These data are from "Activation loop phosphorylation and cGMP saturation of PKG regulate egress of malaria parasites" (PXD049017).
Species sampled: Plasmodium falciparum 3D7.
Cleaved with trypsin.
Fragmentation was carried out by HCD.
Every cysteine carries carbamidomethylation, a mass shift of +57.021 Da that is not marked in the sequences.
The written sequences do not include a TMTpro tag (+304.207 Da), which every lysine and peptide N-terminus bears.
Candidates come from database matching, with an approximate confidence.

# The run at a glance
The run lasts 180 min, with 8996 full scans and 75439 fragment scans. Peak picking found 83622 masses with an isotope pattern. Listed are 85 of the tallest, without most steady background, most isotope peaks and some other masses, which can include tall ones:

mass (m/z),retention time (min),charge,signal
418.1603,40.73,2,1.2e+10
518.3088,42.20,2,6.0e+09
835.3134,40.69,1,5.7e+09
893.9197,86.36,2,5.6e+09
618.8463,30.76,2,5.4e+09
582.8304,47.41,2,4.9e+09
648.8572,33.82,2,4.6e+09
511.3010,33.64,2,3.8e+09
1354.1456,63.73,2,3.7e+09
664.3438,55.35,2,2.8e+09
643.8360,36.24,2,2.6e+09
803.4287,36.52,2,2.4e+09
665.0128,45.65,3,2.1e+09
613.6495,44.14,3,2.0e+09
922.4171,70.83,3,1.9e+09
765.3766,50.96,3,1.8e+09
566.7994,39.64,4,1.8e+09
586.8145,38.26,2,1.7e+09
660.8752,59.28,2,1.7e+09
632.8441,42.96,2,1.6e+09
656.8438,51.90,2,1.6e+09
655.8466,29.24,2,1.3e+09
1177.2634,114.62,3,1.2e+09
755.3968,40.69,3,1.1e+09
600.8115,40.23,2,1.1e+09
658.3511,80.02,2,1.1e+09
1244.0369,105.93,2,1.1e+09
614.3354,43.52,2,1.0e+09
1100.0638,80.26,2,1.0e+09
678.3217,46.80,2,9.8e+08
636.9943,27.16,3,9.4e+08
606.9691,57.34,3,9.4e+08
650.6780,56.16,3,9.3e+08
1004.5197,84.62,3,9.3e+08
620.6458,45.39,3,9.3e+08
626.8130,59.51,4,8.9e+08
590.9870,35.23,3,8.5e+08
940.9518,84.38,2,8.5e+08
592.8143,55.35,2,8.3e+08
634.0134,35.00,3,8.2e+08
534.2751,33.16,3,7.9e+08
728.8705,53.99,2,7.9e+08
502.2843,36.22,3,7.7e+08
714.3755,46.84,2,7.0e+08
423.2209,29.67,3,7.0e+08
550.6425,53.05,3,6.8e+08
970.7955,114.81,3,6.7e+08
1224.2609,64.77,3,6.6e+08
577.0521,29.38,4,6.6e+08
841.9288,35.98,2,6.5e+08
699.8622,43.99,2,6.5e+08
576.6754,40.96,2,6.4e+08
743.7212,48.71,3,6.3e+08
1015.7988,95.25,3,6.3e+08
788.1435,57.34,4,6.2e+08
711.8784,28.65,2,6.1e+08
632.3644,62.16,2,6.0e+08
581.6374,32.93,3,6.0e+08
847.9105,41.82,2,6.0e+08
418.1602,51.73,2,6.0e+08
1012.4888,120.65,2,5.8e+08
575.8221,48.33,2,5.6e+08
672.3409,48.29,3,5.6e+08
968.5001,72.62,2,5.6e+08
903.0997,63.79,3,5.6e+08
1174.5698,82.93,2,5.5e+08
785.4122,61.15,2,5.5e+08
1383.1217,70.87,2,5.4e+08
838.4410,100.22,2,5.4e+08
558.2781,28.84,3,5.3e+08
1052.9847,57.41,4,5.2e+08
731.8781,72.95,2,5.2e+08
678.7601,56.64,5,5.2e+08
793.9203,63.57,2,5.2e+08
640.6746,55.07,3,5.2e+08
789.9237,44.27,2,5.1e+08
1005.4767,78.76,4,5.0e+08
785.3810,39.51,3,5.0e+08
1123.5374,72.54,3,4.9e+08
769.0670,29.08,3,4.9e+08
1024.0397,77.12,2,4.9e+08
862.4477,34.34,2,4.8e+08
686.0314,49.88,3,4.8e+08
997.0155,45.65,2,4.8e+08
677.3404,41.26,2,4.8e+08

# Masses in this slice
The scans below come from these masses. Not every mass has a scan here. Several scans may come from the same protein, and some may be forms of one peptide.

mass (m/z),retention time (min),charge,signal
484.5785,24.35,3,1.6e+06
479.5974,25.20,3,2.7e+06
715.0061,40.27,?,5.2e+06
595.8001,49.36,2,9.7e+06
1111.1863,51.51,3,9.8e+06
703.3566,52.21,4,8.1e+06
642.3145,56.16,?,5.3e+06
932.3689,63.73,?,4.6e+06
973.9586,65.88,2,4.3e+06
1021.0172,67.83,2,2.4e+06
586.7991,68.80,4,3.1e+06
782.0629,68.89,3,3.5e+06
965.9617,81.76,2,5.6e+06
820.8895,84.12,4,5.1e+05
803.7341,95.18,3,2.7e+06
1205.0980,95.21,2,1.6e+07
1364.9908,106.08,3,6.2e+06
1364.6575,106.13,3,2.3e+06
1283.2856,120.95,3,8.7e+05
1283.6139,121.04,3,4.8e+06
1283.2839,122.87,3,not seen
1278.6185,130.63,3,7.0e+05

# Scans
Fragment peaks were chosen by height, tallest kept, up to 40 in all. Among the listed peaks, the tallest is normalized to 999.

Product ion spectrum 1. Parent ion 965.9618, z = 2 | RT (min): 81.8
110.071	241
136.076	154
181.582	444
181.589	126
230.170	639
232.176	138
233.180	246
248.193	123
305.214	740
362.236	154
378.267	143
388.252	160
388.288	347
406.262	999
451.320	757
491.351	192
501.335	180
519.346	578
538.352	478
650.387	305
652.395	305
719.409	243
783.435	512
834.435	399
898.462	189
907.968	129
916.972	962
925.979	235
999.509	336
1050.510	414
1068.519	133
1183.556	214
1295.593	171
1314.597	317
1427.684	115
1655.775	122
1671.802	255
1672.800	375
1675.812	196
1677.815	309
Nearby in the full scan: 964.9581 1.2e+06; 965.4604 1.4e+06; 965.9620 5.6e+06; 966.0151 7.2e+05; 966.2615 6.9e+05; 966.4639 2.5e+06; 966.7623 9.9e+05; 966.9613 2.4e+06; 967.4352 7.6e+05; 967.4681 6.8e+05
Explained peaks:
  305.214 whole tag
  378.267 a1
  406.262 b1
  451.320 y1
  491.351 a2
  501.335 b2-H2O
  519.346 b2
  538.352 y2
  650.387 b3
  652.395 y3
  719.409 b4-H3PO4
  783.435 y4
  834.435 b5-H3PO4
  898.462 y5
  916.972 prec-H3PO4^2+
  999.509 y6
  1050.510 b7-H3PO4
  1183.556 y8-H3PO4
  1295.593 b9-H3PO4
  1314.597 y9-H3PO4
  1427.684 y10-H3PO4
Top hit: TIMS(+79.97)DTDMNSK - 99%

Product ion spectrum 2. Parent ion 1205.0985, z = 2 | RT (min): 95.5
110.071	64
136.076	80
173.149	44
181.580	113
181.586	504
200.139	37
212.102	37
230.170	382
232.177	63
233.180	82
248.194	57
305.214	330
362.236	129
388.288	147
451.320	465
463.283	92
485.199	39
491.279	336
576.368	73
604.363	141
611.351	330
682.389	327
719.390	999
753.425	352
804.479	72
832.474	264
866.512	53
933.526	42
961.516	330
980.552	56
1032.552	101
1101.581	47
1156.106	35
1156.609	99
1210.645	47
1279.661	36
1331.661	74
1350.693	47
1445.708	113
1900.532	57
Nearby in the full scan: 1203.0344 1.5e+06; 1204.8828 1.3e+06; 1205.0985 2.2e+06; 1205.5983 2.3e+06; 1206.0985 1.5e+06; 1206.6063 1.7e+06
Explained peaks:
  305.214 whole tag
  362.236 b1
  451.320 y1
  463.283 a2
  491.279 b2
  576.368 a3
  604.363 b3
  611.351 y2
  682.389 y3
  719.390 b4
  753.425 y4
  804.479 a5
  832.474 b5
  866.512 y5
  933.526 a6
  961.516 b6
  980.552 y6
  1032.552 b7
  1101.581 b8-H3PO4
  1156.106 prec-H3PO4^2+
  1210.645 y8
  1279.661 y9-H3PO4
  1331.661 b10-H3PO4
  1350.693 y10-H3PO4
  1445.708 b11-H3PO4
Top hit: GELDIEAS(+79.97)TENIAACK - 98%

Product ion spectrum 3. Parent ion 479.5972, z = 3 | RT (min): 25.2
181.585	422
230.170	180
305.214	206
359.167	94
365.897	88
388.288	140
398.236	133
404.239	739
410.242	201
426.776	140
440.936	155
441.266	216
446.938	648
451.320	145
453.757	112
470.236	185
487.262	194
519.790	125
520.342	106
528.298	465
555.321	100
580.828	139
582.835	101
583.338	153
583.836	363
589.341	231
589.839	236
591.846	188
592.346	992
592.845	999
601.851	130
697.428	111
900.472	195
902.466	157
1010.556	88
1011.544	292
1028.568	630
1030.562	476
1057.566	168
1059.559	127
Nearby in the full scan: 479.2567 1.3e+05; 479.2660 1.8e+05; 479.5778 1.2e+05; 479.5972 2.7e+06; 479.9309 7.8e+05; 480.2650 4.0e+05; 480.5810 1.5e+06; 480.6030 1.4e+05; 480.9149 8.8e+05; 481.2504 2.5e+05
Explained peaks: -
Top hit: not identified

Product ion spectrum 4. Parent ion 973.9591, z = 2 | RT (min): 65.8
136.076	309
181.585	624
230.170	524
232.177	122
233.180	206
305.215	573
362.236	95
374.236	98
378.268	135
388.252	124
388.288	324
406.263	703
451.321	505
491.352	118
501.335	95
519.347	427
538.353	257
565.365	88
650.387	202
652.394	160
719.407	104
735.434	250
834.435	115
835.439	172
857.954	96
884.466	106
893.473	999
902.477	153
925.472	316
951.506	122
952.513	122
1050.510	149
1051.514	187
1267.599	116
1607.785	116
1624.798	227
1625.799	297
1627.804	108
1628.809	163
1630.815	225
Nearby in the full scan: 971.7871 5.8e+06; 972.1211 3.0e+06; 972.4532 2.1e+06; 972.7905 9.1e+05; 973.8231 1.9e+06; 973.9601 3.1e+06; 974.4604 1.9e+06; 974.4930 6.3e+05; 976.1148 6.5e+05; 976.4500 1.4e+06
Relative to scan 1, the neutral mass is about 15.99 Da heavier. Shared peaks include scan 1's b1, b2, b3, y1, y2 and y3.
Explained peaks:
  305.215 whole tag
  378.268 a1
  406.263 b1
  451.321 y1
  491.352 a2
  501.335 b2-H2O
  519.347 b2
  538.353 y2
  650.387 b3
  652.394 y3
  719.407 b4-H3PO4
  735.434 y4-CH4SO
  834.435 b5-H3PO4
  951.506 y6-CH4SO
  952.513 y6-CH4SO iso1
  1050.510 b7-H3PO4
  1051.514 b7-H3PO4 iso1
Top hit: TIMS(+79.97)DTDM(+15.99)NSK - 80%; or TIMSDT(+79.97)DM(+15.99)NSK - 15%
Localization is not certain.

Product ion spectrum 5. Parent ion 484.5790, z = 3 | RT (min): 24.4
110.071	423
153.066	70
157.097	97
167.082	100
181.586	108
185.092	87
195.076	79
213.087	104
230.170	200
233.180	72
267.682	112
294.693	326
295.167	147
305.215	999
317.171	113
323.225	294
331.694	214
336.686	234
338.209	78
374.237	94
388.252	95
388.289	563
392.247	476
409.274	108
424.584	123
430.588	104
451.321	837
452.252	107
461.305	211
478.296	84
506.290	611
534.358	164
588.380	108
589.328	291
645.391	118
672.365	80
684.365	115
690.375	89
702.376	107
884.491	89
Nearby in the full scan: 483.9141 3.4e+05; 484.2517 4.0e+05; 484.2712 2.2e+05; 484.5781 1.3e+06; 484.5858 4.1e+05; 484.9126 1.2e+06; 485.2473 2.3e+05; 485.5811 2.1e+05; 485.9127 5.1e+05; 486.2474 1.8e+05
Explained peaks:
  110.071 imm(H)
  294.693 y2^2+
  305.215 whole tag
  338.209 y3^2+
  451.321 y1
  452.252 b1
  588.380 y2
Top hit: M(+15.99)S(+79.97)SASHK - 65%; or M(+15.99)SS(+79.97)ASHK - 25%; or M(+15.99)SSAS(+79.97)HK - 5%
Localization is not certain.

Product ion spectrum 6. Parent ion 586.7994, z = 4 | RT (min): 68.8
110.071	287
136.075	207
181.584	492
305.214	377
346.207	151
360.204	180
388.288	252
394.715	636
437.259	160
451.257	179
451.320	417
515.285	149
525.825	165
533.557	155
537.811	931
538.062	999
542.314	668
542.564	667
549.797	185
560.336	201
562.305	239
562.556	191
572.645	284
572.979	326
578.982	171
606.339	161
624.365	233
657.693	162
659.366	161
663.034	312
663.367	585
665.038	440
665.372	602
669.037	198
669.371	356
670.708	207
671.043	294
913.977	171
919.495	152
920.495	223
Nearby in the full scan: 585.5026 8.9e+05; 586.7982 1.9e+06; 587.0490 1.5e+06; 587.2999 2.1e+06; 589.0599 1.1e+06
Explained peaks:
  305.214 whole tag
  360.204 b3^2+
  394.715 b4-H3PO4^2+
  451.257 b5-H3PO4^2+
  451.320 y1
  515.285 b6-H3PO4^2+
  525.825 y6^2+
  560.336 y7-H3PO4^2+
  562.305 prec-H3PO4^4+
  562.556 prec-H3PO4^4+ iso1
  624.365 y8-H3PO4^2+
Top hit: ERES(+79.97)IQS(+79.97)IMAQRK - 99%

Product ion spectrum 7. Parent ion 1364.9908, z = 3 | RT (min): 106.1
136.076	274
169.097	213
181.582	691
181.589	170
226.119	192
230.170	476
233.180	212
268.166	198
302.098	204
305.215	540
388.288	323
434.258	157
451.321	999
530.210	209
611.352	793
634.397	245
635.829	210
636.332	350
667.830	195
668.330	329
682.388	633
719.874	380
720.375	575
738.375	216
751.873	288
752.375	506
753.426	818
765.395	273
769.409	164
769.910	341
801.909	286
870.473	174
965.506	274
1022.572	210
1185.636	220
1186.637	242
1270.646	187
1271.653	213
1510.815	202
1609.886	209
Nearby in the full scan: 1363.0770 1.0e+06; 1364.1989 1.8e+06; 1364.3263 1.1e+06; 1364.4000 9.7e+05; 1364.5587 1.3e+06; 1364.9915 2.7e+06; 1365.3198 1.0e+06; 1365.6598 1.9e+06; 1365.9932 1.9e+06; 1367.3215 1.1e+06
Explained peaks:
  136.076 imm(Y)
  226.119 internal-GPA
  268.166 internal-PAV
  302.098 internal-N(+0.98)GE
  305.215 whole tag
  451.321 y1
  611.352 y2
  634.397 a3
  667.830 b9^2+
  668.330 b9^2+ iso1
  682.388 y3
  751.873 b11^2+
  752.375 b11^2+ iso1
  753.426 y4
  1270.646 b9-CH4SO
  1271.653 b9-CH4SO iso1
Top hit: SRNAM(+15.99)AYYGPAVVT(+79.97)AN(+0.98)GELDIEASTENIAACK with an M+1 precursor - 35%; or SRNAM(+15.99)AYYGPAVVTANGELDIEAS(+79.97)TENIAACK with an M+2 precursor - 10%; or SRNAM(+15.99)AYYGPAVVTANGELDIEAST(+79.97)ENIAACK with an M+2 precursor - 5%

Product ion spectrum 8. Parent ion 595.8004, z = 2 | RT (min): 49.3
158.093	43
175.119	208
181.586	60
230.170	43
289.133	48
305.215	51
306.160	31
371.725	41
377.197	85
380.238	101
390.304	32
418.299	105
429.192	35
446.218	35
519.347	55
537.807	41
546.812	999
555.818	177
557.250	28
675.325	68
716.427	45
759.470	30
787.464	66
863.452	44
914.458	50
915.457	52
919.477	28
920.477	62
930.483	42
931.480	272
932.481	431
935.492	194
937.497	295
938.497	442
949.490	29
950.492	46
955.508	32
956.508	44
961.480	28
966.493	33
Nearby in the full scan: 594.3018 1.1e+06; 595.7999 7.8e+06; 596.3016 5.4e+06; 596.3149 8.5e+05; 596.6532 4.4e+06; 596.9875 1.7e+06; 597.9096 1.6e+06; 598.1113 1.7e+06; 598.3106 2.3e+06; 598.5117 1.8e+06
Explained peaks:
  158.093 y1-NH3
  175.119 y1
  289.133 y2-NH3
  305.215 whole tag
  306.160 y2
  377.197 y3
  390.304 a1
  418.299 b1
  446.218 y4-H3PO4
  519.347 b2
  546.812 prec-H3PO4^2+
  675.325 y6-H3PO4
  716.427 b4-H3PO4
  787.464 b5-H3PO4
Top hit: LTQS(+79.97)AMR - 99%

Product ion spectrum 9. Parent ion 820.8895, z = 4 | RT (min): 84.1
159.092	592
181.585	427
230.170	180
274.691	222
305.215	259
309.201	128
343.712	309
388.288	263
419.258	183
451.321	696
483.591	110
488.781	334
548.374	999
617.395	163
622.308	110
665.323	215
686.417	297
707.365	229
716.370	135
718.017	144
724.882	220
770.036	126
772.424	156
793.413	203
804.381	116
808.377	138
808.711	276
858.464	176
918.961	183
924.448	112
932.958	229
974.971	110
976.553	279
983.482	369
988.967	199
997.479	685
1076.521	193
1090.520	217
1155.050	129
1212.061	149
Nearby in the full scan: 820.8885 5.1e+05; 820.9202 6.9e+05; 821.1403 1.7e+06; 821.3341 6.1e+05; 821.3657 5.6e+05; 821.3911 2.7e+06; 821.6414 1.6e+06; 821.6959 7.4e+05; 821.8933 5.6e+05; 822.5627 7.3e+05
Explained peaks:
  305.215 whole tag
  451.321 y1
  617.395 b4
  686.417 b5-H3PO4
  1076.521 b7-H2O
Top hit: LAGAS(+79.97)YFRTTCNDNGTLS(+79.97)DAIHK - 20%; or LAGAS(+79.97)YFRTTCNDNGT(+79.97)LSDAIHK - 10%; or LAGAS(+79.97)YFRTT(+79.97)CNDNGTLSDAIHK - 10%; or LAGAS(+79.97)YFRT(+79.97)TCNDNGTLSDAIHK - 10%
Localization is not certain.

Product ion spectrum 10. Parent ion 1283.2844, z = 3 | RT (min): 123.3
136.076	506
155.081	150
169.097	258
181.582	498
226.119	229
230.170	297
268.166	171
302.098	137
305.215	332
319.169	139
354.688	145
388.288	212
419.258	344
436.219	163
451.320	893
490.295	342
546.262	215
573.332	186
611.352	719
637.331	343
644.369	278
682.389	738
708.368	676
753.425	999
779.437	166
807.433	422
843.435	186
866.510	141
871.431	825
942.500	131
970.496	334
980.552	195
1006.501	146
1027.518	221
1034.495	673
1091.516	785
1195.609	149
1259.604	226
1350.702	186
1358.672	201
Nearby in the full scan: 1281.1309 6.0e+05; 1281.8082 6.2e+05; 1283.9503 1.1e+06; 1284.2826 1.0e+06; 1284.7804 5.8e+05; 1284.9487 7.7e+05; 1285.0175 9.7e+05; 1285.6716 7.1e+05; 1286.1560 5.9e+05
Relative to scan 2, the neutral mass is about 1438.65 Da heavier. Shared peaks include that scan's y1, y2, y3, y4, y5 and y6.
Explained peaks:
  136.076 imm(Y)
  155.081 internal-GP
  169.097 internal-PA
  226.119 internal-GPA
  268.166 internal-PAV
  305.215 whole tag
  419.258 b1
  451.320 y1
  490.295 b2
  573.332 b3-CH4SO
  611.352 y2
  637.331 b3
  644.369 b4-CH4SO
  682.389 y3
  708.368 b4
  753.425 y4
  807.433 b5-CH4SO
  843.435 a5
  866.510 y5
  871.431 b5
  970.496 b6-CH4SO
  980.552 y6
  1006.501 a6
  1027.518 b7-CH4SO
  1034.495 b6
  1091.516 b7
  1195.609 b9-CH4SO
  1259.604 b9
  1350.702 y10-H3PO4
  1358.672 b10
Top hit: NAM(+15.99)AYYGPAVVTANGELDIEAS(+79.97)TENIAACK - 60%; or NAM(+15.99)AYYGPAVVTANGELDIEAST(+79.97)ENIAACK - 35%
Localization is not certain.

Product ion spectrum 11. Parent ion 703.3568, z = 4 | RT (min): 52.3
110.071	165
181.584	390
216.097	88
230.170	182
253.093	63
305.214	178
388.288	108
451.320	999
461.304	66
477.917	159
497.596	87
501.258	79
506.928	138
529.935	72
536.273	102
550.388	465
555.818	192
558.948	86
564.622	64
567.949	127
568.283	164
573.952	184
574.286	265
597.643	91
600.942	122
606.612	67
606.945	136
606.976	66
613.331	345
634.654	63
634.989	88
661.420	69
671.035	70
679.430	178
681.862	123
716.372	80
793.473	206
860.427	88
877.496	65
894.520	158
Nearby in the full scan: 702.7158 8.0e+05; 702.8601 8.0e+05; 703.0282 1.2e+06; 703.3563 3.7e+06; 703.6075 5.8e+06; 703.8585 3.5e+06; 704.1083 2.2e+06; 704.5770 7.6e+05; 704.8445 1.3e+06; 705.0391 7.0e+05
Explained peaks:
  110.071 imm(H)
  216.097 internal-TN
  253.093 internal-DH
  305.214 whole tag
  451.320 y1
  550.388 y2
  555.818 b4^2+
  606.612 b10^3+
  606.945 b10^3+ iso1
  613.331 b5^2+
  661.420 y3-H2O
  679.430 y3
  681.862 b6^2+
  716.372 b7-H3PO4^2+
  793.473 y4
  860.427 b10-H3PO4^2+
  877.496 y5-NH3
  894.520 y5
Top hit: EKEDDHS(+79.97)SSNVTNEVK - 75%; or EKEDDHSS(+79.97)SNVTNEVK - 15%; or EKEDDHSSS(+79.97)NVTNEVK - 10%
Localization is not certain.

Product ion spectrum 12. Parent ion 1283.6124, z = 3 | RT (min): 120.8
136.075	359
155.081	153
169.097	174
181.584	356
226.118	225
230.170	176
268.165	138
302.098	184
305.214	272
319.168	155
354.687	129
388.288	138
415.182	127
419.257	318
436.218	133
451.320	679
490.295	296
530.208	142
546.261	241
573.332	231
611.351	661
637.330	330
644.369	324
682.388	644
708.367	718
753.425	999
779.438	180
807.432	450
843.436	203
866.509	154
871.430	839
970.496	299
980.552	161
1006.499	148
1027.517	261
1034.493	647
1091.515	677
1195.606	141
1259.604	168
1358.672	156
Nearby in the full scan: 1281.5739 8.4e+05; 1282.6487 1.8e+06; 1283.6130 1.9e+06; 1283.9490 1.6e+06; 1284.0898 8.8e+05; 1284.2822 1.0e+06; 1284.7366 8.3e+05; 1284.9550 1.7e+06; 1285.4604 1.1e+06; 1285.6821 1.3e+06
Relative to scan 2, the neutral mass is about 1439.63 Da heavier. The peaks in common include scan 2's y1, y2, y3, y4, y5 and y6.
Explained peaks:
  136.075 imm(Y)
  155.081 internal-GP
  169.097 internal-PA
  226.118 internal-GPA
  268.165 internal-PAV
  302.098 internal-N(+0.98)GE
  305.214 whole tag
  415.182 internal-N(+0.98)GEL
  419.257 b1
  451.320 y1
  490.295 b2
  573.332 b3-CH4SO
  611.351 y2
  637.330 b3
  644.369 b4-CH4SO
  682.388 y3
  708.367 b4
  753.425 y4
  807.432 b5-CH4SO
  843.436 a5
  866.509 y5
  871.430 b5
  970.496 b6-CH4SO
  980.552 y6
  1006.499 a6
  1027.517 b7-CH4SO
  1034.493 b6
  1091.515 b7
  1195.606 b9-CH4SO
  1259.604 b9
  1358.672 b10
Top hit: NAM(+15.99)AYYGPAVVTAN(+0.98)GELDIEAS(+79.97)TENIAACK - 80%

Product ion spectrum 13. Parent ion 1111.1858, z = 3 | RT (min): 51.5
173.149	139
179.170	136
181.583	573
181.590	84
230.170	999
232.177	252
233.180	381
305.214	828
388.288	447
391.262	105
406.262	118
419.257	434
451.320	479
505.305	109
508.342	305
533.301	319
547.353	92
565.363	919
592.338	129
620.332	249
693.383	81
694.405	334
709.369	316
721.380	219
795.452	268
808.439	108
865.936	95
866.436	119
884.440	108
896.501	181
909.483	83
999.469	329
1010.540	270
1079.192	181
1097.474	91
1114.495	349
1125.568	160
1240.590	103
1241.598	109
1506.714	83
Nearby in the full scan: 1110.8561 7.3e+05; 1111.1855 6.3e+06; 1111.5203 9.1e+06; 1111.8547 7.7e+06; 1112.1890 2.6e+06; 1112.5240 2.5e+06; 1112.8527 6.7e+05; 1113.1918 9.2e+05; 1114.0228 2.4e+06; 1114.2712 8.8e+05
Explained peaks:
  305.214 whole tag
  391.262 a1
  419.257 b1
  451.320 y1
  505.305 a2
  508.342 y2
  533.301 b2
  547.353 y3-H2O
  565.363 y3
  592.338 a3
  620.332 b3
  693.383 a4
  694.405 y4
  721.380 b4
  795.452 y5
  866.436 b5-H2O
  884.440 b5
  896.501 y6
  999.469 b6
  1010.540 y7
  1097.474 b7-NH3
  1114.495 b7
  1125.568 y8
  1240.590 y9
  1241.598 y9 iso1
Top hit: NNSTYDDKNS(+79.97)TYDDNTTEGGK - 70%; or NNSTYDDKNST(+79.97)YDDNTTEGGK - 25%
Localization is not certain.

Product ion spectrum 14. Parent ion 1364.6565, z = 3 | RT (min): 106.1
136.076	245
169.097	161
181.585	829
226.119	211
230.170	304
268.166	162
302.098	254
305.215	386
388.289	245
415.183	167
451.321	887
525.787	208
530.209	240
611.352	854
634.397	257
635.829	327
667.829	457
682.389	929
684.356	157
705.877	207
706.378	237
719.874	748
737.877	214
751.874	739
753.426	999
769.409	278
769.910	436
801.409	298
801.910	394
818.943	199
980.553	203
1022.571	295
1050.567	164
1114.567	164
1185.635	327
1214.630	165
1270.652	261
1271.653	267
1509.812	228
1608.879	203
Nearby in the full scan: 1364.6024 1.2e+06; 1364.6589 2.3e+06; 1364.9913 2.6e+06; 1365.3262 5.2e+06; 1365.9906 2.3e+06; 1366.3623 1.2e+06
Against scan 2, this peptide measures about 1682.77 Da heavier. The peaks in common include that scan's y1, y2, y3, y4 and y6.
Explained peaks:
  136.076 imm(Y)
  169.097 internal-PA
  226.119 internal-GPA
  268.166 internal-PAV
  302.098 internal-N(+0.98)GE
  305.215 whole tag
  415.183 internal-N(+0.98)GEL
  451.321 y1
  611.352 y2
  634.397 a3
  667.829 b9^2+
  682.389 y3
  751.874 b11^2+
  753.426 y4
  801.409 b12^2+
  801.910 b12^2+ iso1
  980.553 y6
  1050.567 b7-CH4SO
  1114.567 b7
  1270.652 b9-CH4SO
  1271.653 b9-CH4SO iso1
Top hit: SRNAM(+15.99)AYYGPAVVT(+79.97)AN(+0.98)GELDIEASTENIAACK - 55%; or SRNAM(+15.99)AYYGPAVVTANGELDIEAS(+79.97)TENIAACK with an M+1 precursor - 20%; or SRNAM(+15.99)AYYGPAVVTANGELDIEAST(+79.97)ENIAACK with an M+1 precursor - 10%

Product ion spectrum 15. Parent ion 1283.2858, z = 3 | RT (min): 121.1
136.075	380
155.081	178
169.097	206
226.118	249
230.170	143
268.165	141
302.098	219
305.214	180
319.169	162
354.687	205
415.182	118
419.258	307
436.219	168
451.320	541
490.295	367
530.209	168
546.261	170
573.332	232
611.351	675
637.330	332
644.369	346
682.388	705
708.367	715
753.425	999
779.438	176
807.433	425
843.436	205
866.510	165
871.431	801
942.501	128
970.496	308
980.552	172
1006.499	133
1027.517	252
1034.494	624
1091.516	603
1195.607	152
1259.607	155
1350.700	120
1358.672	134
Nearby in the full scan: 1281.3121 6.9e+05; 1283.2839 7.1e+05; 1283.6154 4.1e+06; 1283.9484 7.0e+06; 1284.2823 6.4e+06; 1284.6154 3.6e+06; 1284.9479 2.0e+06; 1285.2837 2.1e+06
Compared with scan 2, the neutral mass is about 1438.65 Da heavier. The peaks in common include scan 2's y1, y2, y3, y4, y5 and y6.
Explained peaks:
  136.075 imm(Y)
  155.081 internal-GP
  169.097 internal-PA
  226.118 internal-GPA
  268.165 internal-PAV
  305.214 whole tag
  415.182 internal-GELD
  419.258 b1
  451.320 y1
  490.295 b2
  573.332 b3-CH4SO
  611.351 y2
  637.330 b3
  644.369 b4-CH4SO
  682.388 y3
  708.367 b4
  753.425 y4
  807.433 b5-CH4SO
  843.436 a5
  866.510 y5
  871.431 b5
  970.496 b6-CH4SO
  980.552 y6
  1006.499 a6
  1027.517 b7-CH4SO
  1034.494 b6
  1091.516 b7
  1195.607 b9-CH4SO
  1259.607 b9
  1350.700 y10-H3PO4
  1358.672 b10
Top hit: NAM(+15.99)AYYGPAVVTANGELDIEAS(+79.97)TENIAACK - 60%; or NAM(+15.99)AYYGPAVVTANGELDIEAST(+79.97)ENIAACK - 35%
Localization is not certain.

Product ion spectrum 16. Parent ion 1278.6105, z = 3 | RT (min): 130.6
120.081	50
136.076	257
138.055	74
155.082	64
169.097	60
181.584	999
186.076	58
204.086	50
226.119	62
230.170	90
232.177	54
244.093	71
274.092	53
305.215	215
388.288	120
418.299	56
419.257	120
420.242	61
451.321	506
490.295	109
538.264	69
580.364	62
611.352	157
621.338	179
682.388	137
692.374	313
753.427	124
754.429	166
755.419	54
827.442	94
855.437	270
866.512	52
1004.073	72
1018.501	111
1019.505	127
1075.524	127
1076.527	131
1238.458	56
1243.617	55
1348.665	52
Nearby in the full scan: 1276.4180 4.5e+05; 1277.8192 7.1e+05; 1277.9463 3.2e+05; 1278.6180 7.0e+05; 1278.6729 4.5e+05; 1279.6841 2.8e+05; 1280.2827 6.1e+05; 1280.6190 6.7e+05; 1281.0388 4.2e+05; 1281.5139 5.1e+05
Explained peaks:
  136.076 imm(Y)
  155.082 internal-GP
  169.097 internal-PA
  226.119 internal-GPA
  244.093 internal-EN
  305.215 whole tag
  419.257 b1
  451.321 y1
  490.295 b2
  611.352 y2
  621.338 b3
  682.388 y3
  692.374 b4
  753.427 y4
  754.429 y4 iso1
  827.442 a5
  855.437 b5
  866.512 y5
  1018.501 b6
  1019.505 b6 iso1
  1075.524 b7
  1076.527 b7 iso1
  1243.617 b9
Top hit: NAMAYYGPAVVT(+79.97)AN(+0.98)GELDIEASTENIAACK with an M+1 precursor - 60%; or NAMAYYGPAVVT(+79.97)ANGELDIEASTEN(+0.98)IAACK with an M+1 precursor - 10%; or NAMAYYGPAVVTANGELDIEAS(+79.97)TENIAACK with an M+2 precursor - 10%; or NAMAYYGPAVVTANGELDIEAST(+79.97)ENIAACK with an M+2 precursor - 5%

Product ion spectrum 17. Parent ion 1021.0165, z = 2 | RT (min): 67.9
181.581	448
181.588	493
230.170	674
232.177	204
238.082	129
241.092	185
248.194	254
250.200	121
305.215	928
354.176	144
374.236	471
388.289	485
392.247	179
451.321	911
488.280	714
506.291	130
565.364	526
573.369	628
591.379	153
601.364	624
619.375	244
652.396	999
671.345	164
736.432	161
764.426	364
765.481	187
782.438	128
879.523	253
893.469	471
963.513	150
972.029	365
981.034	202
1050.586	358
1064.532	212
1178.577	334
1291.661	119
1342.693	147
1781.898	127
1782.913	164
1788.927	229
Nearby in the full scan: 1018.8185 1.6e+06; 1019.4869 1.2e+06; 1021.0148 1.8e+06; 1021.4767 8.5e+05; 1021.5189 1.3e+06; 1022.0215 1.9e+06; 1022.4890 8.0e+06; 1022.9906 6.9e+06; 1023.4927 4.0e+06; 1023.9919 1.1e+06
Explained peaks:
  305.215 whole tag
  451.321 y1
  488.280 b2-H3PO4
  565.364 y2
  601.364 b3-H3PO4
  652.396 y3
  671.345 a3
  764.426 b4-H3PO4
  765.481 y4
  879.523 y5
  893.469 b5-H3PO4
  972.029 prec-H3PO4^2+
  1050.586 y7
  1064.532 b7-H3PO4
  1178.577 b8-H3PO4
  1291.661 b9-H3PO4
  1342.693 y9
Top hit: S(+79.97)NIYEGNNISNK - 99%

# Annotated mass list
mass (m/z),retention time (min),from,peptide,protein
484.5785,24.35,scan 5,M(+15.99)S(+79.97)SASHK (site uncertain),"Zinc finger protein, putative (Q8I1N9)"
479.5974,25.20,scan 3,unknown,-
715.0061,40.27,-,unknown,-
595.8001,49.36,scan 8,LTQS(+79.97)AMR,Glideosome associated protein with multiple membrane spans 1 (Q8IE80)
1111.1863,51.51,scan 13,NNSTYDDKNS(+79.97)TYDDNTTEGGK (site uncertain),"Zinc finger protein, putative (Q8I1N9)"
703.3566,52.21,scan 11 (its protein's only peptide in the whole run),EKEDDHS(+79.97)SSNVTNEVK (site uncertain),Uncharacterized protein (Q8IKN7) (rests on one peptide)
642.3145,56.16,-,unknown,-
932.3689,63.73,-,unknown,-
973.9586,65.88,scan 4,TIMS(+79.97)DTDM(+15.99)NSK (site uncertain),"Zinc finger protein, putative (Q8I1N9)"
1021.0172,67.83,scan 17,S(+79.97)NIYEGNNISNK,"Zinc finger protein, putative (Q8I1N9)"
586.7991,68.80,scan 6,ERES(+79.97)IQS(+79.97)IMAQRK,"Zinc finger protein, putative (Q8I1N9)"
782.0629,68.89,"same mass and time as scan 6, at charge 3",ERES(+79.97)IQS(+79.97)IMAQRK,"Zinc finger protein, putative (Q8I1N9)"
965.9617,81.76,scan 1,TIMS(+79.97)DTDMNSK,"Zinc finger protein, putative (Q8I1N9)"
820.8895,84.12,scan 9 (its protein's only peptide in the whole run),LAGAS(+79.97)YFRTTCNDNGTLS(+79.97)DAIHK (only a guess),"var, if the peptide is right (rests on one peptide)"
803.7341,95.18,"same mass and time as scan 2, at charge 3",GELDIEAS(+79.97)TENIAACK,Glideosome associated protein with multiple membrane spans 1 (Q8IE80)
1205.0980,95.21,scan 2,GELDIEAS(+79.97)TENIAACK,Glideosome associated protein with multiple membrane spans 1 (Q8IE80)
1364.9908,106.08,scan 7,SRNAM(+15.99)AYYGPAVVT(+79.97)AN(+0.98)GELDIEASTENIAACK with an M+1 precursor (only a guess),"Glideosome associated protein with multiple membrane spans 1 (Q8IE80), if the peptide is right"
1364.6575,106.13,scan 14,SRNAM(+15.99)AYYGPAVVT(+79.97)AN(+0.98)GELDIEASTENIAACK (modification uncertain),Glideosome associated protein with multiple membrane spans 1 (Q8IE80)
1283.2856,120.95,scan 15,NAM(+15.99)AYYGPAVVTANGELDIEAS(+79.97)TENIAACK (site uncertain),Glideosome associated protein with multiple membrane spans 1 (Q8IE80)
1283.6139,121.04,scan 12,NAM(+15.99)AYYGPAVVTAN(+0.98)GELDIEAS(+79.97)TENIAACK (uncertain),"Glideosome associated protein with multiple membrane spans 1 (Q8IE80), if the peptide is right"
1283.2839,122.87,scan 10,NAM(+15.99)AYYGPAVVTANGELDIEAS(+79.97)TENIAACK (site uncertain),Glideosome associated protein with multiple membrane spans 1 (Q8IE80)
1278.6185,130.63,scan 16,NAMAYYGPAVVT(+79.97)AN(+0.98)GELDIEASTENIAACK with an M+1 precursor (modification uncertain),Glideosome associated protein with multiple membrane spans 1 (Q8IE80)

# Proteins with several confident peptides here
- Scans 1, 4, 5, 6, 13 and 17: 5 peptides of Zinc finger protein, putative (PF3D7_0420000, Q8I1N9). These scans cover residues 472-482, 1648-1659, 2220-2240, 2804-2816 and 2841-2847 of its 3370 residues.
- Scans 2, 8, 10, 14, 15 and 16: 4 peptides of Glideosome associated protein with multiple membrane spans 1 (PF3D7_1323700, Q8IE80). These scans cover residues 258-264 and 270-301 of its 303 residues. Scans 7 and 12 may belong here too.